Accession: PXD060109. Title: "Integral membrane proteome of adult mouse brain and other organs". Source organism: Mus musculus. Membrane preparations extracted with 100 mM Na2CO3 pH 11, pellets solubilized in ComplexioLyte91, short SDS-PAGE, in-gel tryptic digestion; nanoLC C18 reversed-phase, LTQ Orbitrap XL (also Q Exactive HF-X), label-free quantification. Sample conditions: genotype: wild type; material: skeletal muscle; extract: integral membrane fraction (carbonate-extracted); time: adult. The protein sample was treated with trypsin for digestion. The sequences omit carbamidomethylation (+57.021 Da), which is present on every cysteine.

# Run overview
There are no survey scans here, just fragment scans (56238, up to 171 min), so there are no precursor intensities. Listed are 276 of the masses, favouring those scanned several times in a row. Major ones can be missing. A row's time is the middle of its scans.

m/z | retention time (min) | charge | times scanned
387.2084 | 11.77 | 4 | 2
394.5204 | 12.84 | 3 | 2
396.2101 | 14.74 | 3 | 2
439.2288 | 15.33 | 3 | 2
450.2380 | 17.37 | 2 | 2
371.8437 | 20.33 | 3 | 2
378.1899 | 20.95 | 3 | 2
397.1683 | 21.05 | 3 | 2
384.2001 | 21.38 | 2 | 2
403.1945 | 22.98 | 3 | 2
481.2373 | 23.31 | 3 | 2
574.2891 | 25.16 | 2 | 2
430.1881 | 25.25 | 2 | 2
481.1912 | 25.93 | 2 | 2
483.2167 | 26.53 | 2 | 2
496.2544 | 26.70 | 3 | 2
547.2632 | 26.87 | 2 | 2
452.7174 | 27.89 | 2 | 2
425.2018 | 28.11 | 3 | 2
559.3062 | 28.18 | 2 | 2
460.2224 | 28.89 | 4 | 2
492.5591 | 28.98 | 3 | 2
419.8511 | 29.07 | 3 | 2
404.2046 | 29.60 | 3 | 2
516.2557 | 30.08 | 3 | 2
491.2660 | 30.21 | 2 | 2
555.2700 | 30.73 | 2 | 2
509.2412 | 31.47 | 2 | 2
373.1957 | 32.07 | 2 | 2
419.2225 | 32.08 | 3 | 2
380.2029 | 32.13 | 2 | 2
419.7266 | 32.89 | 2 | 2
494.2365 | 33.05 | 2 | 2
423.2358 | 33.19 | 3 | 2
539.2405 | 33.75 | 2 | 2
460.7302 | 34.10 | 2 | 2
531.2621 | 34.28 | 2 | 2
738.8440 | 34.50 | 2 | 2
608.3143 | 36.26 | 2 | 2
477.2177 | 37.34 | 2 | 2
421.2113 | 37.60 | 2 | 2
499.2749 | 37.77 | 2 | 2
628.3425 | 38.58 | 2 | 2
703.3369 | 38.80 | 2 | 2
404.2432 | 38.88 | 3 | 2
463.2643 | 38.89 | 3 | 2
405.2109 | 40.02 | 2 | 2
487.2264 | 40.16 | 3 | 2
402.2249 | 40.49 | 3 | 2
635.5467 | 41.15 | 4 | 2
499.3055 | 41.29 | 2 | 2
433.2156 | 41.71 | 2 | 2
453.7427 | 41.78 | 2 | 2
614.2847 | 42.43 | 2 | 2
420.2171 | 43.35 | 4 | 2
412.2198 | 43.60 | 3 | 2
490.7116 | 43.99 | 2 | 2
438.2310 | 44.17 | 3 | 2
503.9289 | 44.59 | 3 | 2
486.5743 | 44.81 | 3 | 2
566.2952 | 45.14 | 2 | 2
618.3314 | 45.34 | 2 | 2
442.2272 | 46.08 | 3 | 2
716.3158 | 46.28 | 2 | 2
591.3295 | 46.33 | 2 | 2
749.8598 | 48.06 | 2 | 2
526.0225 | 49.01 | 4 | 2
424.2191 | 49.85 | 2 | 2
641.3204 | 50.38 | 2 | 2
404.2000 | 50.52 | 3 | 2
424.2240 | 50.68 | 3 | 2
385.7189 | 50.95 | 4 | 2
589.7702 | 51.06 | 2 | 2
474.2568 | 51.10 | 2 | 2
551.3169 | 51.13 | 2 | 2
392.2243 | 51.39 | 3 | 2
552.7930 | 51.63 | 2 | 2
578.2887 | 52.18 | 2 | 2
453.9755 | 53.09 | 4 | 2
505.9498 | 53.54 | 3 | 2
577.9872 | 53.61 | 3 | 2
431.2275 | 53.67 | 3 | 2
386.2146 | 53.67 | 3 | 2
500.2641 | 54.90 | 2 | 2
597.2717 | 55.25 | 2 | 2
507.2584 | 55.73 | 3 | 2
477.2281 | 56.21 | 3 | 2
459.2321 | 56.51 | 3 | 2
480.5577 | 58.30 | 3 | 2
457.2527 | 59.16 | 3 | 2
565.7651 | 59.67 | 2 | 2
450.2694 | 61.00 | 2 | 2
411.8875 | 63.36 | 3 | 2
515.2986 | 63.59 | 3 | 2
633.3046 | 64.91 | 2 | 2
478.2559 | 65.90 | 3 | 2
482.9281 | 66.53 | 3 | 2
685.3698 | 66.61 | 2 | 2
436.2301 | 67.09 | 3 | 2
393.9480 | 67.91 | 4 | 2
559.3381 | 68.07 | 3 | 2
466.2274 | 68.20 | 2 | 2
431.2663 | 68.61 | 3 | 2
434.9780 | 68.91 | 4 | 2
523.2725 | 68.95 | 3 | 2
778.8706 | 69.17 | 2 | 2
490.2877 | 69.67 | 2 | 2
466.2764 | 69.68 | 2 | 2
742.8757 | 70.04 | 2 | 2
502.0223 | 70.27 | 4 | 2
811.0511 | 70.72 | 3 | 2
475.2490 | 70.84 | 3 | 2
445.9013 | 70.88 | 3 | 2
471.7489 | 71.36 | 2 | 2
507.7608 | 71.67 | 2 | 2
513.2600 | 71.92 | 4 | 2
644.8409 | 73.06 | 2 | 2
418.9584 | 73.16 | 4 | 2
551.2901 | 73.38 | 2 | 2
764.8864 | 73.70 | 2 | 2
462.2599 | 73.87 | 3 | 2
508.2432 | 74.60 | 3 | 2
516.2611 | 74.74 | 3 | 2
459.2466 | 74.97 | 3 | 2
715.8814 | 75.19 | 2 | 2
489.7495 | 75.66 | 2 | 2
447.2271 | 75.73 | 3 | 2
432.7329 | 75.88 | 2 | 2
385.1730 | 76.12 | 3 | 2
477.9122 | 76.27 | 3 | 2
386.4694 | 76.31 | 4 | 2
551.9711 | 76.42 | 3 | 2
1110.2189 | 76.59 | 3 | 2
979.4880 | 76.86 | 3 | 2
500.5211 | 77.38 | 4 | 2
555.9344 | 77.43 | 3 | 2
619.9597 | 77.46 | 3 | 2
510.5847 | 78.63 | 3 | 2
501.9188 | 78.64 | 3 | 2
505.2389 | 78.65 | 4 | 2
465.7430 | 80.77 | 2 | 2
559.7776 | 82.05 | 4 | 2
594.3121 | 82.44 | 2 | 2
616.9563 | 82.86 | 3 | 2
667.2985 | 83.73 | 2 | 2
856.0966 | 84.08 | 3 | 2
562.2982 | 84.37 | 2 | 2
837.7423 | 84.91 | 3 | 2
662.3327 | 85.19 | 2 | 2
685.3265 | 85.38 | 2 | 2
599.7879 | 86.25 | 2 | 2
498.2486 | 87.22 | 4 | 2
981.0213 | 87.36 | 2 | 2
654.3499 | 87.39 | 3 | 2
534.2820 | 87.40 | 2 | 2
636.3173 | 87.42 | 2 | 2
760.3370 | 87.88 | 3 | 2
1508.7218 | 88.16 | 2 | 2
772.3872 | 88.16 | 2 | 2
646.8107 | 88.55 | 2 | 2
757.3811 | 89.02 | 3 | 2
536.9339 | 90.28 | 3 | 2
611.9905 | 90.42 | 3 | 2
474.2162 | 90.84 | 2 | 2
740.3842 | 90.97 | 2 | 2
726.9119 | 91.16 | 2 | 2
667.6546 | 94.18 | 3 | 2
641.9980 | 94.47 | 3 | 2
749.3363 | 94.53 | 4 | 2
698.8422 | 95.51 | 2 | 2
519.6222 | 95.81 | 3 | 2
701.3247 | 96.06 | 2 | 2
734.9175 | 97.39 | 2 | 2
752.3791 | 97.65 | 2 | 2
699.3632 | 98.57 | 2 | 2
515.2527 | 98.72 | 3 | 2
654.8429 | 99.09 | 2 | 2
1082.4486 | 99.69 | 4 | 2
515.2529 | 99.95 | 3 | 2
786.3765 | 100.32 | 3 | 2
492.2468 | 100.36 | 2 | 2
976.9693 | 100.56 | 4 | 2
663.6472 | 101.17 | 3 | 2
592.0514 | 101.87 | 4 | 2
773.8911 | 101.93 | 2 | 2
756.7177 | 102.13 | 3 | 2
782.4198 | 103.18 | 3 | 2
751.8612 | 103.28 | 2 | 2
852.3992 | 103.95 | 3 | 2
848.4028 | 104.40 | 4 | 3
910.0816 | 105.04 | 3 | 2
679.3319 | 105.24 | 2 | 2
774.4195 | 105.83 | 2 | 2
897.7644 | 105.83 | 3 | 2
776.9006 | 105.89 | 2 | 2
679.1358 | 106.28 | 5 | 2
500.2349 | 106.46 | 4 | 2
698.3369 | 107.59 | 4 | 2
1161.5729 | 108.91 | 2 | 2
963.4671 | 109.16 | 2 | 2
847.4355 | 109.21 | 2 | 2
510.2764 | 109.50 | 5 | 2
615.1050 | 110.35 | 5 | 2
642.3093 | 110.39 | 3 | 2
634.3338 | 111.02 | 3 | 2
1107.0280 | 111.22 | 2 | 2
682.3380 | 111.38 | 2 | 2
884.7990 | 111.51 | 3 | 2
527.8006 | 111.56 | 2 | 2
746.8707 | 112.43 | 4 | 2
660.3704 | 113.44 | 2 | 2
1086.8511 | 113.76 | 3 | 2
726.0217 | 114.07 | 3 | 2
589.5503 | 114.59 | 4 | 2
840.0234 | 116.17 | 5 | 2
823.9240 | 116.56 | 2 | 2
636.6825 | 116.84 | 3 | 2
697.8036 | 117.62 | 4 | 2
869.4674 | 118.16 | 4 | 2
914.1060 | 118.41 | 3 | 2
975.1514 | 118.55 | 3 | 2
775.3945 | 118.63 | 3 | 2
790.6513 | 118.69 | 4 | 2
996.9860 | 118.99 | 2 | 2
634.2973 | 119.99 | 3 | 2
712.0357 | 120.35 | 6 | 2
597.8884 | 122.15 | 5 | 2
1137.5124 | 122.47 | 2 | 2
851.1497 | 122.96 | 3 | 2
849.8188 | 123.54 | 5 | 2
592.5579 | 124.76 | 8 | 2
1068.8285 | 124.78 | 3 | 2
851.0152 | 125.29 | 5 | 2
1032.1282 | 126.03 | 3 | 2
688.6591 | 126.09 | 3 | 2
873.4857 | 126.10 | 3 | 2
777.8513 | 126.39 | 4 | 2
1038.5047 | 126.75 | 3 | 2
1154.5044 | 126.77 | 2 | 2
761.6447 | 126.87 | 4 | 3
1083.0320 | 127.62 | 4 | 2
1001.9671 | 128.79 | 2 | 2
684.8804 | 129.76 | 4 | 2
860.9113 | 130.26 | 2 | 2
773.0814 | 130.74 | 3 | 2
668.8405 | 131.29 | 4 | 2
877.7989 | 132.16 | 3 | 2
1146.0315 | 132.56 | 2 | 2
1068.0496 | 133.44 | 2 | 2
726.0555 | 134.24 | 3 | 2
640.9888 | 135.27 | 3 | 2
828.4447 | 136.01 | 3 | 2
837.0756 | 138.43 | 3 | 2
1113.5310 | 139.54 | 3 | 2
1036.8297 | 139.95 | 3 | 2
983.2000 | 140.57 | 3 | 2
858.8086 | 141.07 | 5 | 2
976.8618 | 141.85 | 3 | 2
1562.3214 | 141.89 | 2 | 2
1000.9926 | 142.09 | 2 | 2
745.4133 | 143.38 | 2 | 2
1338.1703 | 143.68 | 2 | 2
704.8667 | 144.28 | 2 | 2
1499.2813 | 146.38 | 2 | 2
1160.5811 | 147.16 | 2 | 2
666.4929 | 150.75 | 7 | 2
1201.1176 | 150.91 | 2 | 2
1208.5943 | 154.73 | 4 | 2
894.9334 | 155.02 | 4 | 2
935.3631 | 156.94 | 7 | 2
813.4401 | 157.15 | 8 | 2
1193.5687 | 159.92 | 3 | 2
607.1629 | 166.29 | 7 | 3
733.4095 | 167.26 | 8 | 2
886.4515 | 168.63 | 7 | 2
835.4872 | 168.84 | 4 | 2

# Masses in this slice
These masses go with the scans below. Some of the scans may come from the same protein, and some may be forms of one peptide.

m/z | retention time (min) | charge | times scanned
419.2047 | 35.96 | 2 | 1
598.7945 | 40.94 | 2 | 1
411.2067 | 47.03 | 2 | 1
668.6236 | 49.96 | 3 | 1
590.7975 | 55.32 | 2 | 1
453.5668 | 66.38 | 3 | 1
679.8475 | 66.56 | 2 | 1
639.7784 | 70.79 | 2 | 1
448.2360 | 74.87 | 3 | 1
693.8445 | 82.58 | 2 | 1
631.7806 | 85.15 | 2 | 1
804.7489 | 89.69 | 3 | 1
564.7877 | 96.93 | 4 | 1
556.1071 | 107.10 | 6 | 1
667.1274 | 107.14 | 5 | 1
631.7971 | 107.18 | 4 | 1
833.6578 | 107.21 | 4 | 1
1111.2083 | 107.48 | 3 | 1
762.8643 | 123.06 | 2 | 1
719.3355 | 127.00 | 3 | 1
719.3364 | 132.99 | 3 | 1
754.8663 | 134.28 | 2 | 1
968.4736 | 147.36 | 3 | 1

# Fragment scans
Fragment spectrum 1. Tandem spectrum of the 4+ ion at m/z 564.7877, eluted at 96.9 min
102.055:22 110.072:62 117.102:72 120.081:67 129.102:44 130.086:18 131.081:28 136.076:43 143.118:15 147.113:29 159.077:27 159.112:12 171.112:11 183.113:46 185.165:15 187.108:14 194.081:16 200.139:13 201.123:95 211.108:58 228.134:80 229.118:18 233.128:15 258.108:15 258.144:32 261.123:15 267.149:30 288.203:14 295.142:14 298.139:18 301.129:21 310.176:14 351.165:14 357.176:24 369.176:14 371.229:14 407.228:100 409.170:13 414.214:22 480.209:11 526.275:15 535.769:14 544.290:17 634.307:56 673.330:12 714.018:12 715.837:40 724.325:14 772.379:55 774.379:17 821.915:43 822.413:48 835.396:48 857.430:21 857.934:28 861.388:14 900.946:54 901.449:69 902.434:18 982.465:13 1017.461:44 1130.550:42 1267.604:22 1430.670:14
Assignments: 102.055 (imm. E), 110.072 (imm. H), 129.102 (y1-H2O), 130.086 (y1-NH3), 131.081 (internal SA-CO), 136.076 (imm. Y), 143.118 (internal AV-CO), 147.113 (y1), 159.077 (internal SA), 159.112 (internal VS-CO), 171.112 (internal AV), 187.108 (internal VS), 200.139 (a2), 201.123 (internal EV-CO), 211.108 (b2-NH3), 228.134 (b2), 229.118 (internal EV), 233.128 (internal PY-CO), 258.108 (internal QE), 258.144 (internal VSA), 261.123 (internal PY), 301.129 (internal YH), 310.176 (y2), 357.176 (b3), 371.229 (internal SAVL), 407.228 (y3), 414.214 (internal LYH), 526.275 (y4-H2O), 544.290 (y4), 634.307 (y10(2+)), 673.330 (y5), 715.837 (y11(2+)), 772.379 (y12(2+)), 774.379 (y6), 821.915 (y13(2+)), 822.413 (y13(2+) 13C), 857.430 (y14(2+)), 857.934 (y14(2+) 13C), 900.946 (y15(2+)), 901.449 (y15(2+) 13C), 902.434 (y7), 1017.461 (y8), 1130.550 (y9), 1267.604 (y10), 1430.670 (y11)
Possible identities: {"VQEVSAVLYHLDQTEHPYK": "very strong"}
Source protein: Ryanodine receptor 1 (Ryr1, E9PZQ0)

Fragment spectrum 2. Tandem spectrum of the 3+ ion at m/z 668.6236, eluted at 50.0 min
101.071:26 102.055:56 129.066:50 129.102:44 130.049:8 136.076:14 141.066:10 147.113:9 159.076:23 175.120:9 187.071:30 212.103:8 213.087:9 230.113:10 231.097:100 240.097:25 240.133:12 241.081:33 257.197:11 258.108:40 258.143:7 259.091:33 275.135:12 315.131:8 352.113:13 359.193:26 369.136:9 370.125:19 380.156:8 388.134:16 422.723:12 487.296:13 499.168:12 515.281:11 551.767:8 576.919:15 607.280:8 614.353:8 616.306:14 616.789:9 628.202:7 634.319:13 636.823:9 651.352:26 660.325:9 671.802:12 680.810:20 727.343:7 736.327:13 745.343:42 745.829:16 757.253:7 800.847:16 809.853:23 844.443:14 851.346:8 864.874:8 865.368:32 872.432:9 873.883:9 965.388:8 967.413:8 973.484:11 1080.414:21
Assignments: 101.071 (a2), 102.055 (imm. E), 129.066 (b2), 159.076 (internal GE-CO), 187.071 (internal GE), 213.087 (y2-H2O), 230.113 (a3), 231.097 (y2), 240.097 (b3-H2O), 240.133 (internal EK-H2O), 241.081 (internal EE-H2O), 257.197 (internal KK), 258.108 (b3), 258.143 (internal EK), 259.091 (internal EE), 315.131 (internal GEQ), 359.193 (y3), 370.125 (internal EEE-H2O), 388.134 (internal EEE), 422.723 (y7(2+)), 515.281 (internal EEKK), 551.767 (y9(2+)), 607.280 (y10-H2O(2+)), 671.802 (y11-H2O(2+)), 680.810 (y11(2+)), 736.327 (y12-H2O(2+)), 800.847 (y13-H2O(2+)), 809.853 (y13(2+)), 844.443 (y7), 864.874 (y14-H2O(2+)), 865.368 (y14-NH3(2+)), 873.883 (y14(2+)), 973.484 (y8)
Possible identities: {"AGEQEEEEEEVEEKKPD": "very strong"}
Source protein: Ryanodine receptor 1 (Ryr1, E9PZQ0)

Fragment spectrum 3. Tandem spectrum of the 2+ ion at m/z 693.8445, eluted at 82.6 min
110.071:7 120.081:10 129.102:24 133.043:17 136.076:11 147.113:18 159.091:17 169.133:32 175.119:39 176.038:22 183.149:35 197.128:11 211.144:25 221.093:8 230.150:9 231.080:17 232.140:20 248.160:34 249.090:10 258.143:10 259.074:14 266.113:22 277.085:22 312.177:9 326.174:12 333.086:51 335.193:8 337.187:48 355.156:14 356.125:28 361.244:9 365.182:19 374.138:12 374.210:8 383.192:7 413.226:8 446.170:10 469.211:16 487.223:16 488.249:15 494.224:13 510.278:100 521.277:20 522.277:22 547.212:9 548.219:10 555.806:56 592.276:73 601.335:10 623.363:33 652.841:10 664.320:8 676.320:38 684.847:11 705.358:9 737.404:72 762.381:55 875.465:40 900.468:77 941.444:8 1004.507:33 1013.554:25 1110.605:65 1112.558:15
Assignments: 110.071 (imm. H), 136.076 (imm. Y), 175.119 (y1), 176.038 (b1), 183.149 (internal PL-CO), 211.144 (internal PL), 249.090 (a2), 259.074 (b2-H2O), 277.085 (b2), 312.177 (y2), 356.125 (b3-H2O), 374.138 (b3), 374.210 (internal PLY), 413.226 (y3), 469.211 (b4-H2O), 487.223 (b4), 488.249 (internal PLYN), 510.278 (y4), 555.806 (y9(2+)), 601.335 (internal PLYNL), 623.363 (y5), 737.404 (y6), 900.468 (y7), 1013.554 (y8), 1110.605 (y9)
Possible identities: {"(+27.99)-M(+15.99)TPLYNLPTHR": "strong", "M(+15.99)T(+27.99)PLYNLPTHR": "very weak"}
Source protein: Ryanodine receptor 1 (Ryr1, E9PZQ0)

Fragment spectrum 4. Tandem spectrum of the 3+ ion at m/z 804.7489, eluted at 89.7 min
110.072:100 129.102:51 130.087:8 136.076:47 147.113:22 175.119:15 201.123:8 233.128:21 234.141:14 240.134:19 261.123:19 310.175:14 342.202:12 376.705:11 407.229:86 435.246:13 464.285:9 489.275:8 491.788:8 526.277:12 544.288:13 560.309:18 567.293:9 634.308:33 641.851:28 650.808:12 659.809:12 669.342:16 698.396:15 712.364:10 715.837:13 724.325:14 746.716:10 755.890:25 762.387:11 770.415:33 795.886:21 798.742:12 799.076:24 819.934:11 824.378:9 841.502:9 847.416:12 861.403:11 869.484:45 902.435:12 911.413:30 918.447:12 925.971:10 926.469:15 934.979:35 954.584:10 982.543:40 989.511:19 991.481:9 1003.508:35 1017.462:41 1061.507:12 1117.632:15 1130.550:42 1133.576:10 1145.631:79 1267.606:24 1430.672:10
Against scan 1, this peptide measures about 156.10 Da heavier. Recurring here: scan 1's y4, y7, y8, y9, y10, y10(2+), y11 and y11(2+).
Assignments: 110.072 (imm. H), 129.102 (y1-H2O), 130.087 (y1-NH3), 136.076 (imm. Y), 147.113 (y1), 233.128 (internal PY-CO), 261.123 (internal PY), 310.175 (y2), 376.705 (b7-H2O(2+)), 407.229 (y3), 435.246 (b8(2+)), 491.788 (b9(2+)), 526.277 (y4-H2O), 544.288 (y4), 634.308 (y10(2+)), 641.851 (b11(2+)), 698.396 (b12(2+)), 715.837 (y11(2+)), 770.415 (b7), 798.742 (precursor-H2O(3+)), 799.076 (precursor-NH3(3+)), 819.934 (b14(2+)), 869.484 (b8), 902.435 (y7), 925.971 (b16-H2O(2+)), 926.469 (b16-NH3(2+)), 934.979 (b16(2+)), 1003.508 (b17(2+)), 1017.462 (y8), 1117.632 (a10), 1130.550 (y9), 1133.576 (b19(2+)), 1145.631 (b10), 1267.606 (y10), 1430.672 (y11)
Possible identities: {"RVQEVSAVLYHLDQTEHPYK": "very strong"}
Source protein: Ryanodine receptor 1 (Ryr1, E9PZQ0)

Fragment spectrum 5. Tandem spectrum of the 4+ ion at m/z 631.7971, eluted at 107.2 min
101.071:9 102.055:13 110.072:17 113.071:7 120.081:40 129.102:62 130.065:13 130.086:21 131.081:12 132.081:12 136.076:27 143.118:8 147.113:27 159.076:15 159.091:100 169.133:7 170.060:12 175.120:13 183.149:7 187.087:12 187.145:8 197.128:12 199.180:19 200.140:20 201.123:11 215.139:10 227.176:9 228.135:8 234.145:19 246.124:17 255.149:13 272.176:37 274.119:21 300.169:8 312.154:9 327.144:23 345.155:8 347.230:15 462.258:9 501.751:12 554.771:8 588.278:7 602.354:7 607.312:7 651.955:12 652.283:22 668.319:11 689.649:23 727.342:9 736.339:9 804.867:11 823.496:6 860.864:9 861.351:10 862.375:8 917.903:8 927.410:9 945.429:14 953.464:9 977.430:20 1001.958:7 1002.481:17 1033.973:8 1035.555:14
Assignments: 102.055 (imm. E), 110.072 (imm. H), 120.081 (imm. F), 129.102 (y1-H2O), 130.086 (y1-NH3), 131.081 (a2), 147.113 (y1), 159.076 (b2), 159.091 (imm. W), 187.145 (internal LT-CO), 197.128 (internal LT-H2O), 199.180 (internal IL-CO), 201.123 (internal LS), 215.139 (internal LT), 227.176 (internal IL), 234.145 (y2), 246.124 (internal SW-CO), 272.176 (internal WI-CO), 274.119 (internal SW), 300.169 (internal WI), 327.144 (b3-H2O), 345.155 (b3), 347.230 (y3), 462.258 (y4), 554.771 (y9(2+)), 651.955 (y16(3+)), 652.283 (y16(3+) 13C), 689.649 (y17(3+)), 727.342 (y18(3+)), 736.339 (y12(2+)), 804.867 (y13(2+)), 862.375 (y14(2+)), 917.903 (b15(2+)), 945.429 (y16-CH4SO(2+)), 977.430 (y16(2+)), 1033.973 (y17(2+))
Possible identities: {"ASWILTEDHSFEDRM(+15.99)IDDLSK": "very strong"}
Source protein: Ryanodine receptor 1 (Ryr1, E9PZQ0)

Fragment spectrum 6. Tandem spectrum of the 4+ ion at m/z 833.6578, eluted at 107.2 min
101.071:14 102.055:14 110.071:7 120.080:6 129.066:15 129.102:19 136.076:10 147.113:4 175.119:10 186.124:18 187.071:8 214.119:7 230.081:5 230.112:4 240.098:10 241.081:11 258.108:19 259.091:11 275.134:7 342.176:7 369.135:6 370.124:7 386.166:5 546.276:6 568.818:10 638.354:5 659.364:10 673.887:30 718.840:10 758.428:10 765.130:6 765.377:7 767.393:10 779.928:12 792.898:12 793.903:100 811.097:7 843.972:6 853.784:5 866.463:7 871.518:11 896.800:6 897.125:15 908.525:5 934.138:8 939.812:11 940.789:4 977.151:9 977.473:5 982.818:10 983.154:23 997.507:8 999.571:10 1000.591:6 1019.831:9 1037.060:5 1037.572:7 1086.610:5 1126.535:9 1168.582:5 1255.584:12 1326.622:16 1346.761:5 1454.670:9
Relative to scan 2, this peptide measures about 1327.75 Da heavier. Shared peaks include scan 2's b2 and b3. Moved by the same mass, divided by the ion's charge: that scan's y7(2+) to 1086.610 (y18(2+) here).
Assignments: 101.071 (a2), 102.055 (imm. E), 110.071 (imm. H), 120.080 (imm. F), 129.066 (b2), 175.119 (y1), 230.112 (a3), 240.098 (b3-H2O), 258.108 (b3), 369.135 (b4-NH3), 386.166 (b4), 546.276 (y4), 568.818 (y9(2+)), 659.364 (y5), 673.887 (y11(2+)), 758.428 (y6), 779.928 (y13(2+)), 843.972 (y14(2+)), 853.784 (y21(3+)), 871.518 (y7), 896.800 (y22(3+)), 939.812 (y23(3+)), 982.818 (y24(3+)), 983.154 (y24(3+) 13C), 999.571 (y8), 1037.060 (y17(2+)), 1086.610 (y18(2+)), 1346.761 (y11)
Possible identities: {"AGEQEEEEEEVEEKKPDPLHQLVLHFSR": "very strong"}
Source protein: Ryanodine receptor 1 (Ryr1, E9PZQ0)

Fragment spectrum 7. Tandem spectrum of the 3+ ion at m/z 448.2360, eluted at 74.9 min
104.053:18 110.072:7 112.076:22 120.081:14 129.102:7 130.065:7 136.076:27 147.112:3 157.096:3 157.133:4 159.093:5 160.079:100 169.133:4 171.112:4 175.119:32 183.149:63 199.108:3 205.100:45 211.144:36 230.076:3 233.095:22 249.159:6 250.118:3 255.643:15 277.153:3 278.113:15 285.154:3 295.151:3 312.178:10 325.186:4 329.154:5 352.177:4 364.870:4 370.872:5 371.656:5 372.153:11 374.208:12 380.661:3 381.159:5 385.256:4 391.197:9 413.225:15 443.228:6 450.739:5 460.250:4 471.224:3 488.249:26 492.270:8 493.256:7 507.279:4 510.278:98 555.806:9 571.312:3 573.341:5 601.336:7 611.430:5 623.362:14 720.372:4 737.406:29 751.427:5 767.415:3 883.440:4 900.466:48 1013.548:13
Relative to scan 3, the neutral mass is about 43.99 Da lighter. The peaks in common include scan 3's y2, y3, y4, y5, y6, y7, y8 and y9(2+). Moved by the same mass: that scan's b2 to 233.095, b4 to 443.228.
Assignments: 104.053 (imm. M), 110.072 (imm. H), 136.076 (imm. Y), 171.112 (internal TP-CO), 175.119 (y1), 183.149 (internal PL-CO), 199.108 (internal TP), 205.100 (a2), 211.144 (internal PL), 233.095 (b2), 249.159 (internal LY-CO), 250.118 (internal YN-CO), 255.643 (y4(2+)), 277.153 (internal LY), 278.113 (internal YN), 295.151 (y2-NH3), 312.178 (y2), 325.186 (internal NLP), 370.872 (y9(3+)), 374.208 (internal PLY), 391.197 (internal LYN), 413.225 (y3), 443.228 (b4), 450.739 (y7(2+)), 488.249 (internal PLYN), 492.270 (y4-H2O), 493.256 (y4-NH3), 507.279 (y8(2+)), 510.278 (y4), 555.806 (y9(2+)), 601.336 (internal PLYNL), 623.362 (y5), 720.372 (y6-NH3), 737.406 (y6), 883.440 (y7-NH3), 900.466 (y7), 1013.548 (y8)
Possible identities: {"MTPLYNLPTHR": "very strong"}
Source protein: Ryanodine receptor 1 (Ryr1, E9PZQ0)

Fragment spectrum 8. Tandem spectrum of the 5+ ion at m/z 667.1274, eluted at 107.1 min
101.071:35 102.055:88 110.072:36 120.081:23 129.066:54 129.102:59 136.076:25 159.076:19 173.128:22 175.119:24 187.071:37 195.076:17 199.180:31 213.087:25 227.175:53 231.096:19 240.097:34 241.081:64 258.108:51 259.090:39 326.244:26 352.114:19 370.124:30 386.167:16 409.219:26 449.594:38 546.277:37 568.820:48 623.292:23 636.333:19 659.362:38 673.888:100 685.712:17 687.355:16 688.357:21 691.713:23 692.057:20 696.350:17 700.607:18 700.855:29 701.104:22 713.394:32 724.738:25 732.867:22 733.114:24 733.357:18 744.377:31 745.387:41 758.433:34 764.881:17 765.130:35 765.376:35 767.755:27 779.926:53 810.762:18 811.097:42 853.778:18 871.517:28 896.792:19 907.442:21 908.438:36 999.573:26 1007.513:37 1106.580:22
Same neutral mass as scan 6, in a different charge state and at about the same time. The peaks in common include that scan's y6, y7, y8, y9(2+), y11(2+), y13(2+), y21(3+) and y22(3+).
Assignments: 101.071 (a2), 102.055 (imm. E), 110.072 (imm. H), 120.081 (imm. F), 129.066 (b2), 159.076 (internal GE-CO), 175.119 (y1), 187.071 (internal GE), 213.087 (internal PD), 231.096 (internal EE-CO), 240.097 (b3-H2O), 241.081 (internal EE-H2O), 258.108 (b3), 259.090 (internal EE), 326.244 (internal LVL), 386.167 (b4), 409.219 (y3), 449.594 (y11(3+)), 546.277 (y4), 568.820 (y9(2+)), 659.362 (y5), 673.888 (y11(2+)), 691.713 (y17(3+)), 724.738 (y18(3+)), 758.433 (y6), 767.755 (y19(3+)), 779.926 (y13(2+)), 810.762 (y20(3+)), 811.097 (y20(3+) 13C), 853.778 (y21(3+)), 871.517 (y7), 896.792 (y22(3+)), 999.573 (y8)
Possible identities: {"AGEQEEEEEEVEEKKPDPLHQLVLHFSR": "very strong"}
Source protein: Ryanodine receptor 1 (Ryr1, E9PZQ0)

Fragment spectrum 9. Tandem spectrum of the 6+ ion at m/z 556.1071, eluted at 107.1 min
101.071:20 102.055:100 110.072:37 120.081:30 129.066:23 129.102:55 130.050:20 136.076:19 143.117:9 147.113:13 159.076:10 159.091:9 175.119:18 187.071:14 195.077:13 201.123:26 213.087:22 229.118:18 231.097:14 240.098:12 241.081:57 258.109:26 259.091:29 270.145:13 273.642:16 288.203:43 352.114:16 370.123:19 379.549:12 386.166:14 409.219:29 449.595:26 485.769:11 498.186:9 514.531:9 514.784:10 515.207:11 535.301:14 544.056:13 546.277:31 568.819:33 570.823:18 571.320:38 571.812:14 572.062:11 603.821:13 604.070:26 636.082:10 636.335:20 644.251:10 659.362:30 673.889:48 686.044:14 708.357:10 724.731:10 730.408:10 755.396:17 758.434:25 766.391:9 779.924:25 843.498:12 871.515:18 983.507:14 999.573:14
The same neutral mass as scan 8, at another charge and at about the same time. Shared peaks include scan 8's y6, y7, y8, y9(2+), y11(2+), y11(3+), y13(2+) and y18(3+).
Assignments: 101.071 (a2), 102.055 (imm. E), 110.072 (imm. H), 120.081 (imm. F), 129.066 (b2), 175.119 (y1), 240.098 (b3-H2O), 258.109 (b3), 273.642 (y4(2+)), 379.549 (y9(3+)), 386.166 (b4), 409.219 (y3), 449.595 (y11(3+)), 498.186 (b5-NH3), 515.207 (b5), 546.277 (y4), 568.819 (y9(2+)), 644.251 (b6), 659.362 (y5), 673.889 (y11(2+)), 724.731 (y18(3+)), 758.434 (y6), 779.924 (y13(2+)), 871.515 (y7), 999.573 (y8)
Possible identities: {"AGEQEEEEEEVEEKKPDPLHQLVLHFSR": "very strong"}
Source protein: Ryanodine receptor 1 (Ryr1, E9PZQ0)

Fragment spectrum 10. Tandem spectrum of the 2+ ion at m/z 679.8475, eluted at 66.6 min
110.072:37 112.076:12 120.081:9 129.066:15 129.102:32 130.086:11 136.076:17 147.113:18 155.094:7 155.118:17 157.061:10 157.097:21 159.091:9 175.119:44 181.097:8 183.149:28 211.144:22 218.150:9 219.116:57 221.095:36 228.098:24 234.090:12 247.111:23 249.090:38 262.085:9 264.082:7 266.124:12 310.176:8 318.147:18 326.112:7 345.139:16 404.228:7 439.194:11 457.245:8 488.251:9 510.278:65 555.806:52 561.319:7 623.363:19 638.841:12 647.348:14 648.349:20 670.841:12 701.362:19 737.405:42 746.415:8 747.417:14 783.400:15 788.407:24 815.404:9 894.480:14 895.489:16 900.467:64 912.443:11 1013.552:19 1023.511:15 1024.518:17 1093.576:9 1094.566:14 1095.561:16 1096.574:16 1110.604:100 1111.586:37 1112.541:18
Against scan 7, the neutral mass is about 15.99 Da heavier. The peaks in common include scan 7's y1, y4, y5, y6, y7, y8 and y9(2+). Shifted by that mass: that scan's b2 to 249.090.
Assignments: 110.072 (imm. H), 136.076 (imm. Y), 175.119 (y1), 183.149 (internal PL-CO), 211.144 (internal PL), 221.095 (a2), 249.090 (b2), 318.147 (a3), 488.251 (internal PLYN), 510.278 (y4), 555.806 (y9(2+)), 623.363 (y5), 670.841 (precursor-H2O(2+)), 737.405 (y6), 900.467 (y7), 1013.552 (y8), 1093.576 (y9-NH3), 1110.604 (y9)
Possible identities: {"M(+15.99)TPLYNLPTHR": "very strong"}
Source protein: Ryanodine receptor 1 (Ryr1, E9PZQ0)

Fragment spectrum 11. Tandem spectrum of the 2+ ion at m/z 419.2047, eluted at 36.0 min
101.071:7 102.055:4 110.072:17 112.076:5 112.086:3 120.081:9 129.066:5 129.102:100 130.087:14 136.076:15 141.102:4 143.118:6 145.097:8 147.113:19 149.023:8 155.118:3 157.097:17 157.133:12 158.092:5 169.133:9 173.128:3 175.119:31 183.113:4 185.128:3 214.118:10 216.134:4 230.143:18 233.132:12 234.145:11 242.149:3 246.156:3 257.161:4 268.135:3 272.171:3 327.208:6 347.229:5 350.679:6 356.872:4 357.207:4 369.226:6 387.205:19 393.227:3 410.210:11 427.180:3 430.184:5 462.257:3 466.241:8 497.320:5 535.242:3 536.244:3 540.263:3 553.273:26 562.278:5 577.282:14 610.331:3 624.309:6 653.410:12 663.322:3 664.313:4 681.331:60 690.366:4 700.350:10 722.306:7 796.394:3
Against scan 5, this peptide measures about 1686.76 Da lighter. Recurring here: scan 5's y1, y2, y3 and y4.
Assignments: 129.102 (y1-H2O), 130.087 (y1-NH3), 147.113 (y1), 216.134 (y2-H2O), 233.132 (a2), 234.145 (y2), 347.229 (y3), 387.205 (precursor-CH4SO(2+)), 427.180 (b4-CH4SO), 462.257 (y4), 540.263 (b5-CH4SO), 577.282 (y5), 690.366 (y6)
Possible identities: {"M(+15.99)IDDLSK": "strong"}
Source protein: Ryanodine receptor 1 (Ryr1, E9PZQ0)

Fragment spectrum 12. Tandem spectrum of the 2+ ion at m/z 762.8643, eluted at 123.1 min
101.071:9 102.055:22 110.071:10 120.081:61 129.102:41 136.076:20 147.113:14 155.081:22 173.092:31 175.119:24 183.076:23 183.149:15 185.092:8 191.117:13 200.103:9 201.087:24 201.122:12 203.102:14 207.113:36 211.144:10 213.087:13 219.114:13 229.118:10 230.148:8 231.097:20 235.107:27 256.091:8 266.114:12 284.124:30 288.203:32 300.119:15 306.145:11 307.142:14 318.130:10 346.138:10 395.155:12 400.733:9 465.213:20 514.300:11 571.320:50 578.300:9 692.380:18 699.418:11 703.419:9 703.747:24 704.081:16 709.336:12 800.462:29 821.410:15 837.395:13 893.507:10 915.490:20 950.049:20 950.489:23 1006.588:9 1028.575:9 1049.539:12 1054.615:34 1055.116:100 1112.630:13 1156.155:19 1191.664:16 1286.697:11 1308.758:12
Assignments: 101.071 (a2), 102.055 (imm. E), 129.102 (y1-H2O), 147.113 (y1), 200.103 (b3), 307.142 (y2), 465.213 (y4), 578.300 (y5), 709.336 (y6), 837.395 (y7), 950.489 (y8), 1049.539 (y9)
Possible identities: {"GAAEM(+15.99)VLQMISACK": "strong"}
Source protein: Ryanodine receptor 1 (Ryr1, E9PZQ0)
Further peaks fit a co-eluting peptide: EATESFASDPILYRPVAVALDTKGPEIR (4+, m/z 762.15): 175.119 (y1), 201.087 (b2), 288.203 (y2), 514.300 (y4), 571.320 (y5), 699.418 (y6), 800.462 (y7), 915.490 (y8), 1028.575 (y9)

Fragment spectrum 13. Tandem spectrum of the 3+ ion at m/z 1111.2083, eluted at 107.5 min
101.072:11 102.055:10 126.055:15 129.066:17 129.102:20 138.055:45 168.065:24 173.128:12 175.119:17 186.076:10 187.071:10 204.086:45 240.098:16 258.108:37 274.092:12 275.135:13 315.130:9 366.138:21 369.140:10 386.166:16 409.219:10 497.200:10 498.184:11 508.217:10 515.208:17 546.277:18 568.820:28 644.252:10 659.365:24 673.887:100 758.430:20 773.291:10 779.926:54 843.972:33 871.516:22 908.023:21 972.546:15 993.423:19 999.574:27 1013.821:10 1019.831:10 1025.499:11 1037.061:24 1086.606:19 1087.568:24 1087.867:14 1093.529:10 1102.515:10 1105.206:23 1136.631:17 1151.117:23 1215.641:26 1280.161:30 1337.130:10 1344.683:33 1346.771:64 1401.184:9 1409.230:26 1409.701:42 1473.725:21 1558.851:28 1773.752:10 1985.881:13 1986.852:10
Same neutral mass as scan 6, at another charge and at about the same time. The peaks in common include that scan's y8, y9(2+), y11, y11(2+), y13(2+), y14(2+), y17(2+) and y18(2+).
Assignments: 101.072 (a2), 102.055 (imm. E), 129.066 (b2), 175.119 (y1), 187.071 (internal GE), 240.098 (b3-H2O), 258.108 (b3), 315.130 (internal GEQ), 369.140 (b4-NH3), 386.166 (b4), 409.219 (y3), 497.200 (b5-H2O), 498.184 (b5-NH3), 515.208 (b5), 546.277 (y4), 568.820 (y9(2+)), 644.252 (b6), 659.365 (y5), 673.887 (y11(2+)), 758.430 (y6), 773.291 (b7), 779.926 (y13(2+)), 843.972 (y14(2+)), 871.516 (y7), 908.023 (y15(2+)), 972.546 (y16(2+)), 993.423 (b17(2+)), 999.574 (y8), 1025.499 (y25(3+)), 1037.061 (y17(2+)), 1086.606 (y18(2+)), 1105.206 (precursor-H2O(3+)), 1136.631 (y9), 1151.117 (y19(2+)), 1215.641 (y20(2+)), 1280.161 (y21(2+)), 1337.130 (b23(2+)), 1344.683 (y22(2+)), 1346.771 (y11), 1473.725 (y24(2+)), 1558.851 (y13), 1773.752 (b15)
Possible identities: {"AGEQEEEEEEVEEKKPDPLHQLVLHFSR": "very strong"}
Source protein: Ryanodine receptor 1 (Ryr1, E9PZQ0)

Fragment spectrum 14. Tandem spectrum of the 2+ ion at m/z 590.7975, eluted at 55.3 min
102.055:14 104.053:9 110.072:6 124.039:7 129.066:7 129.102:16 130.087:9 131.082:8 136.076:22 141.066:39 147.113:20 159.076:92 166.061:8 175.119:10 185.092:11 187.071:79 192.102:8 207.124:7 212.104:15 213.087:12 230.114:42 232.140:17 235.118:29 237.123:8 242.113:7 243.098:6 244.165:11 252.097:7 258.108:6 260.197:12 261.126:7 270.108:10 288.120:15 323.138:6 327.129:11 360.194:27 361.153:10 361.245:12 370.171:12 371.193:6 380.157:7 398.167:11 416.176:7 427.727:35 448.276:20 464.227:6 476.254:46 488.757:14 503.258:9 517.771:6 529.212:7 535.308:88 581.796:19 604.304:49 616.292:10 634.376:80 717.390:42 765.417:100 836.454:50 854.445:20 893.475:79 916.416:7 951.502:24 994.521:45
Assignments: 102.055 (imm. E), 104.053 (imm. M), 129.066 (internal GA), 129.102 (y1-H2O), 130.087 (y1-NH3), 147.113 (y1), 159.076 (a2), 187.071 (b2), 212.104 (internal TGA-H2O), 230.114 (internal TGA), 260.197 (y2), 270.108 (b3-H2O), 288.120 (b3), 327.129 (b4-H2O), 361.153 (internal TGAM), 361.245 (y3), 398.167 (b5-H2O), 416.176 (b5), 448.276 (y4), 488.757 (y10-H2O(2+)), 529.212 (b6-H2O), 535.308 (y5), 581.796 (precursor-H2O(2+)), 634.376 (y6), 765.417 (y7), 836.454 (y8), 893.475 (y9), 994.521 (y10)
Possible identities: {"GETGAMVSSTLK": "very strong"}
Source protein: Ryanodine receptor 1 (Ryr1, E9PZQ0)

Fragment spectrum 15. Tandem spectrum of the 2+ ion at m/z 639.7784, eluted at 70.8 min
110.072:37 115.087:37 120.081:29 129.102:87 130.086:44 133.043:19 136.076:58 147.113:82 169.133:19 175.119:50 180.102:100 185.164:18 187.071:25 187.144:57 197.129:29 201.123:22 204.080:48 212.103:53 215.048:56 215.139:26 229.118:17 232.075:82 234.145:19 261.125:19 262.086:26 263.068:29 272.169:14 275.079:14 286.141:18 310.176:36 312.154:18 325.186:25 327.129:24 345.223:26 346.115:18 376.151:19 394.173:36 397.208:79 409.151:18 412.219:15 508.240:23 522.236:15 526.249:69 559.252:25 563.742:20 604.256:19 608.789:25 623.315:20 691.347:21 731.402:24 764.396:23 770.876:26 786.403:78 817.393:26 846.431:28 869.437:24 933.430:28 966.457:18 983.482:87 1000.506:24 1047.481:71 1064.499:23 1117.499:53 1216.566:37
Assignments: 120.081 (imm. F), 129.102 (y1-H2O), 130.086 (y1-NH3), 133.043 (imm. C(cam)), 136.076 (imm. Y), 147.113 (y1), 204.080 (a2), 232.075 (b2), 310.176 (y2), 346.115 (b3), 397.208 (y3), 409.151 (internal NM(+15.99)F), 508.240 (y4-H2O), 522.236 (internal NM(+15.99)FL), 526.249 (y4), 604.256 (y9(2+)), 786.403 (y6), 869.437 (y7-CH4SO), 933.430 (y7), 983.482 (y8-CH4SO), 1047.481 (y8)
Possible identities: {"ACNM(+15.99)FLESYK": "very strong"}
Source protein: Ryanodine receptor 1 (Ryr1, E9PZQ0)

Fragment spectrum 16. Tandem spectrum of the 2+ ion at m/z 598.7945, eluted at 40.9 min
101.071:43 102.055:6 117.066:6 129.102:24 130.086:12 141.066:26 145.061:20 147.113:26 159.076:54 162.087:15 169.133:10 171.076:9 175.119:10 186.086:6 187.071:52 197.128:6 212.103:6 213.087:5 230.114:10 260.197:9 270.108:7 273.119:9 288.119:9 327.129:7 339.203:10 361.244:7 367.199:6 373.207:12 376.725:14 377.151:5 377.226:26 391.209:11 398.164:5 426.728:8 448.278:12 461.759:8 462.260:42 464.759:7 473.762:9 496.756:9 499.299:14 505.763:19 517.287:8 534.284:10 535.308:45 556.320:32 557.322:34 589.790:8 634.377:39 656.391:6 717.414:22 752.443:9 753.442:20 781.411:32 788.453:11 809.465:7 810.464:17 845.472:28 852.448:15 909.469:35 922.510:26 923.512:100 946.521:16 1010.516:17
Relative to scan 14, this peptide measures about 15.99 Da heavier. Shared peaks include that scan's b2, b3, y1, y2, y3, y4, y5 and y6. Shifted by that mass: that scan's y7 to 781.411, y8 to 852.448, y9 to 909.469, y10 to 1010.516.
Assignments: 102.055 (imm. E), 129.102 (y1-H2O), 130.086 (y1-NH3), 147.113 (y1), 159.076 (a2), 187.071 (b2), 212.103 (internal TGA-H2O), 230.114 (internal TGA), 260.197 (y2), 270.108 (b3-H2O), 288.119 (b3), 327.129 (b4-H2O), 361.244 (y3), 377.151 (internal TGAM(+15.99)), 391.209 (y7(2+)), 398.164 (b5-H2O), 426.728 (y8(2+)), 448.278 (y4), 473.762 (y10-CH4SO(2+)), 496.756 (y10-H2O(2+)), 505.763 (y10(2+)), 535.308 (y5), 589.790 (precursor-H2O(2+)), 634.377 (y6), 717.414 (y7-CH4SO), 781.411 (y7), 788.453 (y8-CH4SO), 845.472 (y9-CH4SO), 852.448 (y8), 909.469 (y9), 946.521 (y10-CH4SO), 1010.516 (y10)
Possible identities: {"GETGAM(+15.99)VSSTLK": "very strong"}
Source protein: Ryanodine receptor 1 (Ryr1, E9PZQ0)

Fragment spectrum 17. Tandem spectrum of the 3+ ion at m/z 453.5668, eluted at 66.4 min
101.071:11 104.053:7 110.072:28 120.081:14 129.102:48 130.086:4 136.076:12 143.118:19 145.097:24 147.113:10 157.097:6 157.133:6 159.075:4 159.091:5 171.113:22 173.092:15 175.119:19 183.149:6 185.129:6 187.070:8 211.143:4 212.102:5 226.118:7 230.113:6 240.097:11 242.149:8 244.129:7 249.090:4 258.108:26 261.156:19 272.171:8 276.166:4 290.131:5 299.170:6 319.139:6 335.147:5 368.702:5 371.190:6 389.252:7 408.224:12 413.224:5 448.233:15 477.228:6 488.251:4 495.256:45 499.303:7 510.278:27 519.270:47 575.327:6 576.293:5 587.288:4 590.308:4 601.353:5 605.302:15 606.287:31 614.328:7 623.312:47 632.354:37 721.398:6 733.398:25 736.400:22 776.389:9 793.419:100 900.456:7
The same neutral mass as scan 10, in a different charge state and at about the same time. Recurring here: that scan's b2, y1 and y4.
Assignments: 104.053 (imm. M), 110.072 (imm. H), 136.076 (imm. Y), 175.119 (y1), 249.090 (b2), 413.224 (y3), 510.278 (y4)
Possible identities: {"M(+15.99)TPLYNLPTHR": "strong"}
Source protein: Ryanodine receptor 1 (Ryr1, E9PZQ0)
Further peaks fit a co-eluting peptide: LGIQSFNK (2+, m/z 453.76): 147.113 (y1), 171.113 (b2), 261.156 (y2), 408.224 (y3), 495.256 (y4), 623.312 (y5), 736.400 (y6), 793.419 (y7)

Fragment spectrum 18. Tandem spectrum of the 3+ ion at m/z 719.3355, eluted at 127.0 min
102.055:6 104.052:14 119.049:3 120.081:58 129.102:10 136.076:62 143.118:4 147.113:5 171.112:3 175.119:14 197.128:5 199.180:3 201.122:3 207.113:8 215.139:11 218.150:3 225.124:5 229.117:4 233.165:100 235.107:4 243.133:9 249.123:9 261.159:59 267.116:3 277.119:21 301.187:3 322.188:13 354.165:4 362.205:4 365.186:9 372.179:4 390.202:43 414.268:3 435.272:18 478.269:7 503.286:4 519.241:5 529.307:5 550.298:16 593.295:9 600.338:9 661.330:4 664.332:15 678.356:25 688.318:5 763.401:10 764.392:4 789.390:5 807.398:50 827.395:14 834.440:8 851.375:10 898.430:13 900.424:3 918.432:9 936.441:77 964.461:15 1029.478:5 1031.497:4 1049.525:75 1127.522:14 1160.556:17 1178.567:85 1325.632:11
Assignments: 102.055 (imm. E), 104.052 (imm. M), 129.102 (y1-H2O), 136.076 (imm. Y), 147.113 (y1), 201.122 (y2-NH3), 218.150 (y2), 301.187 (y3-CH4SO), 365.186 (y3), 414.268 (y4-CH4SO), 478.269 (y4), 593.295 (y5), 600.338 (y6-CH4SO), 664.332 (y6), 688.318 (b6), 763.401 (y7-CH4SO), 827.395 (y7), 851.375 (b7), 898.430 (y8), 964.461 (b8), 1029.478 (y9), 1127.522 (b9)
Possible identities: {"SKLDEDYLYMAYADIM(+15.99)AK": "very strong"}
Source protein: Ryanodine receptor 1 (Ryr1, E9PZQ0)

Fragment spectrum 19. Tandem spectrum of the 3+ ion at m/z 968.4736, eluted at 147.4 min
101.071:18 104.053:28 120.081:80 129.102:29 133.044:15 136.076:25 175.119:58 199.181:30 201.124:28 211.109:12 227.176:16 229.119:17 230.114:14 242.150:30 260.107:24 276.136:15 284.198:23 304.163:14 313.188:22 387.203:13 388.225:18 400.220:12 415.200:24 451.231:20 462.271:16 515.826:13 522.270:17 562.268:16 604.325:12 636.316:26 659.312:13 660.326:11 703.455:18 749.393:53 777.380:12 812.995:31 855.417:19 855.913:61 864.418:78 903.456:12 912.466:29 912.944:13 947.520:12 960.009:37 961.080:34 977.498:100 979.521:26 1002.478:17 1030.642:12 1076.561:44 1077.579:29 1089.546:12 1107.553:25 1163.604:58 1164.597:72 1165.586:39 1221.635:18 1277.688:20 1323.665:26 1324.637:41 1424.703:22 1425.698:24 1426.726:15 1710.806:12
Assignments: 101.071 (imm. Q), 104.053 (imm. M), 120.081 (imm. F), 133.044 (imm. C(cam)), 175.119 (y1), 201.124 (a2), 211.109 (b2-H2O), 229.119 (b2), 230.114 (internal QT), 242.150 (internal IQ), 260.107 (internal MQ), 276.136 (internal FQ), 304.163 (y2), 313.188 (internal IQA), 400.220 (internal SIQA), 415.200 (b4-H2O), 451.231 (y3), 522.270 (y4), 562.268 (b5-H2O), 636.316 (y5), 749.393 (y6), 864.418 (y7), 977.498 (y8), 1076.561 (y9), 1089.546 (b10-H2O), 1107.553 (b10), 1163.604 (y10), 1164.597 (y10 13C), 1424.703 (y12), 1425.698 (y12 13C)
Possible identities: {"EVGFFQSIQALMQTCSVLDLNAFER": "very strong"}
Source protein: Ryanodine receptor 1 (Ryr1, E9PZQ0)

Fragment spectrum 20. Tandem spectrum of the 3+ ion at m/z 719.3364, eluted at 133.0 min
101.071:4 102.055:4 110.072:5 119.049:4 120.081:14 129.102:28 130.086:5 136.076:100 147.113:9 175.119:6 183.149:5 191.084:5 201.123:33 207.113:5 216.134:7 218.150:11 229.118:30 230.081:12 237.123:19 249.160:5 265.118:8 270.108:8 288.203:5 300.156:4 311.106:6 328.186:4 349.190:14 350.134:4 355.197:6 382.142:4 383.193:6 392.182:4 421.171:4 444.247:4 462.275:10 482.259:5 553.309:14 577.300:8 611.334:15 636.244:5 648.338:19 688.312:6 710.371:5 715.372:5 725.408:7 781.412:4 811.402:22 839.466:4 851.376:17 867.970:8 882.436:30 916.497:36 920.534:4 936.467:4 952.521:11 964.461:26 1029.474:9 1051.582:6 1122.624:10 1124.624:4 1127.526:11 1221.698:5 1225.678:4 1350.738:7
Same precursor as scan 18, but 6 min later. A modification may sit on another residue here, which would move the fragments between the two sites. Shared peaks include scan 18's b6, b7, b8, b9, y1, y2 and y9.
Assignments: 102.055 (imm. E), 129.102 (y1-H2O), 130.086 (y1-NH3), 136.076 (imm. Y), 147.113 (y1), 201.123 (y2-NH3), 216.134 (b2), 218.150 (y2), 229.118 (internal LD), 300.156 (internal ADI), 311.106 (internal YM(+15.99)), 349.190 (y3), 350.134 (internal YAD), 382.142 (internal YM(+15.99)A), 392.182 (internal DYL), 421.171 (internal AYAD), 444.247 (b4), 462.275 (y4), 577.300 (y5), 648.338 (y6), 688.312 (b6), 811.402 (y7), 851.376 (b7), 882.436 (y8), 936.467 (a8), 964.461 (b8), 1029.474 (y9), 1127.526 (b9)
Possible identities: {"SKLDEDYLYM(+15.99)AYADIMAK": "very strong"}
Source protein: Ryanodine receptor 1 (Ryr1, E9PZQ0)

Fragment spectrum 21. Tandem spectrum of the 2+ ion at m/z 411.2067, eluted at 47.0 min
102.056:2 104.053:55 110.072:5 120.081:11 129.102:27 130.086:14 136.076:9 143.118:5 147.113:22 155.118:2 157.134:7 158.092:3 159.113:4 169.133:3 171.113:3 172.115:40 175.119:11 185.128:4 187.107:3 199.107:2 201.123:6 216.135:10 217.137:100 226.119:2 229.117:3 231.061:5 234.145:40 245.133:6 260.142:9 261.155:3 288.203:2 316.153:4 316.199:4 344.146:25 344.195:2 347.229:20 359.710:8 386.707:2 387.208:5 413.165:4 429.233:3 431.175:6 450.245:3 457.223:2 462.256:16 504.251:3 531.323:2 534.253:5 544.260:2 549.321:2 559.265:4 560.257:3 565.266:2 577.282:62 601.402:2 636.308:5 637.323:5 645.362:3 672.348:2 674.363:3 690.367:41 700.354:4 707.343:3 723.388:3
Compared with scan 11, the neutral mass is about 16.00 Da lighter. The peaks in common include scan 11's y1, y2, y3, y4, y5 and y6.
Assignments: 104.053 (imm. M), 129.102 (y1-H2O), 130.086 (y1-NH3), 147.113 (y1), 201.123 (internal LS), 216.135 (y2-H2O), 217.137 (a2), 229.117 (internal ID), 231.061 (internal DD), 234.145 (y2), 245.133 (b2), 316.153 (internal DLS), 344.146 (internal IDD), 347.229 (y3), 431.175 (internal DDLS), 462.256 (y4), 560.257 (y5-NH3), 577.282 (y5), 690.367 (y6)
Possible identities: {"MIDDLSK": "very strong"}
Source protein: Ryanodine receptor 1 (Ryr1, E9PZQ0)

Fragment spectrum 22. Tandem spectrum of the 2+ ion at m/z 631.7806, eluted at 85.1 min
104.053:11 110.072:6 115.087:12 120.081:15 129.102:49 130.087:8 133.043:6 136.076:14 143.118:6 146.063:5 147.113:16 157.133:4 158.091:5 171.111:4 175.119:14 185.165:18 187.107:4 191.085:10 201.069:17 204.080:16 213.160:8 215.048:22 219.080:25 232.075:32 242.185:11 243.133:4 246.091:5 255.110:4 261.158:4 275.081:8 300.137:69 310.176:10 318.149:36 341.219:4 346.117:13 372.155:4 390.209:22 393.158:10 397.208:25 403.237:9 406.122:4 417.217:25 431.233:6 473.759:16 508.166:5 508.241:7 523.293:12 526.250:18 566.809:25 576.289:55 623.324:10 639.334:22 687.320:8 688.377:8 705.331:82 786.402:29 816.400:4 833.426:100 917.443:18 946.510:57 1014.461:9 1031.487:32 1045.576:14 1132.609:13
Relative to scan 15, the neutral mass is about 16.00 Da lighter. Recurring here: scan 15's b2, b3, y1, y2, y3, y4 and y6. Moved by the same mass: scan 15's y7 to 917.443, y8 to 1031.487.
Assignments: 104.053 (imm. M), 120.081 (imm. F), 129.102 (y1-H2O), 130.087 (y1-NH3), 133.043 (imm. C(cam)), 136.076 (imm. Y), 147.113 (y1), 204.080 (a2), 232.075 (b2), 310.176 (y2), 346.117 (b3), 393.158 (internal NMF), 397.208 (y3), 406.122 (internal CNM), 508.241 (y4-H2O), 526.250 (y4), 639.334 (y5), 786.402 (y6), 917.443 (y7), 1014.461 (y8-NH3), 1031.487 (y8)
Possible identities: {"ACNMFLESYK": "very strong"}
Source protein: Ryanodine receptor 1 (Ryr1, E9PZQ0)

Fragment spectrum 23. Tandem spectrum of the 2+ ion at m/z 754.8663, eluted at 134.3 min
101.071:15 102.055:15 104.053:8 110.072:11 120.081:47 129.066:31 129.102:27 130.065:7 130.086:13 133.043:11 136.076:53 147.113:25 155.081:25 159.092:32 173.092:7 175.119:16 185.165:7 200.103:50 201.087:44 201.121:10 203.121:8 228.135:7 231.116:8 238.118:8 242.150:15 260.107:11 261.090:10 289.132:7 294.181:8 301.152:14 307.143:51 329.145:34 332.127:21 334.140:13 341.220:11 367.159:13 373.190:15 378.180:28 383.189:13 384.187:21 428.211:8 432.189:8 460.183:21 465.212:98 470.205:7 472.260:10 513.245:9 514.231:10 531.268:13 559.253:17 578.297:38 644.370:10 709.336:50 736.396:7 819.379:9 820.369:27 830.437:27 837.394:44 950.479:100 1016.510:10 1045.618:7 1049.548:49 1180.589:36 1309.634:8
Against scan 12, this peptide measures about 16.00 Da lighter. Recurring here: scan 12's y1, y2, y4, y5, y6, y7, y8 and y9.
Assignments: 101.071 (a2), 102.055 (imm. E), 104.053 (imm. M), 129.066 (b2), 129.102 (y1-H2O), 130.086 (y1-NH3), 133.043 (imm. C(cam)), 147.113 (y1), 173.092 (internal AE-CO), 200.103 (b3), 201.087 (internal AE), 201.121 (internal IS), 203.121 (internal MV-CO), 231.116 (internal MV), 242.150 (internal LQ), 260.107 (internal QM), 261.090 (internal EM), 289.132 (y2-H2O), 301.152 (a4), 307.143 (y2), 329.145 (b4), 332.127 (internal AEM), 341.220 (internal VLQ), 373.190 (internal LQM), 378.180 (y3), 432.189 (a5), 460.183 (b5), 465.212 (y4), 472.260 (internal MVLQ), 559.253 (b6), 578.297 (y5), 709.336 (y6), 819.379 (y7-H2O), 820.369 (y7-NH3), 837.394 (y7), 950.479 (y8), 1049.548 (y9), 1180.589 (y10), 1309.634 (y11)
Possible identities: {"GAAEMVLQMISACK": "very strong"}
Source protein: Ryanodine receptor 1 (Ryr1, E9PZQ0)

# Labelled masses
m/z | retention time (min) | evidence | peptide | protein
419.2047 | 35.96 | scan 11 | M(+15.99)IDDLSK | Ryr1
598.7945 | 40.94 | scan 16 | GETGAM(+15.99)VSSTLK | Ryr1
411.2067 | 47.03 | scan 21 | MIDDLSK | Ryr1
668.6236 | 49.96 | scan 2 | AGEQEEEEEEVEEKKPD | Ryr1
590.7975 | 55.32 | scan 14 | GETGAMVSSTLK | Ryr1
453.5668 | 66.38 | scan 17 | M(+15.99)TPLYNLPTHR | Ryr1
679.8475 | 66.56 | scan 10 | M(+15.99)TPLYNLPTHR | Ryr1
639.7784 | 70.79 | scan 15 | ACNM(+15.99)FLESYK | Ryr1
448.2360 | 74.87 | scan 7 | MTPLYNLPTHR | Ryr1
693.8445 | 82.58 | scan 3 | (+27.99)-M(+15.99)TPLYNLPTHR (site uncertain) | Ryr1
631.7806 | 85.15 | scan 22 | ACNMFLESYK | Ryr1
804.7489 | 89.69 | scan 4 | RVQEVSAVLYHLDQTEHPYK | Ryr1
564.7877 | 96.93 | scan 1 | VQEVSAVLYHLDQTEHPYK | Ryr1
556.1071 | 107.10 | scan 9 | AGEQEEEEEEVEEKKPDPLHQLVLHFSR | Ryr1
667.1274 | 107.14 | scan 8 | AGEQEEEEEEVEEKKPDPLHQLVLHFSR | Ryr1
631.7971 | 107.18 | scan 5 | ASWILTEDHSFEDRM(+15.99)IDDLSK | Ryr1
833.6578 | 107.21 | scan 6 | AGEQEEEEEEVEEKKPDPLHQLVLHFSR | Ryr1
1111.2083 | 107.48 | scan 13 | AGEQEEEEEEVEEKKPDPLHQLVLHFSR | Ryr1
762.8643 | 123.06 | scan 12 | GAAEM(+15.99)VLQMISACK | Ryr1
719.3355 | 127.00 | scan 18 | SKLDEDYLYMAYADIM(+15.99)AK | Ryr1
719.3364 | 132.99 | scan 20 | SKLDEDYLYM(+15.99)AYADIMAK | Ryr1
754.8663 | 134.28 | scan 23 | GAAEMVLQMISACK | Ryr1
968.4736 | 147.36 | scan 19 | EVGFFQSIQALMQTCSVLDLNAFER | Ryr1

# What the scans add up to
- Scans 1, 2, 3, 4, 5, 6, 7, 8, 9, 10, 11, 12, 13, 14, 15, 16, 17, 18, 19, 20, 21, 22 and 23: 12 peptides of Ryanodine receptor 1 (Ryr1, E9PZQ0). These scans cover residues 3596-3615, 3639-3708, 3715-3732, 3777-3802 and 3828-3852 of its 5035 residues.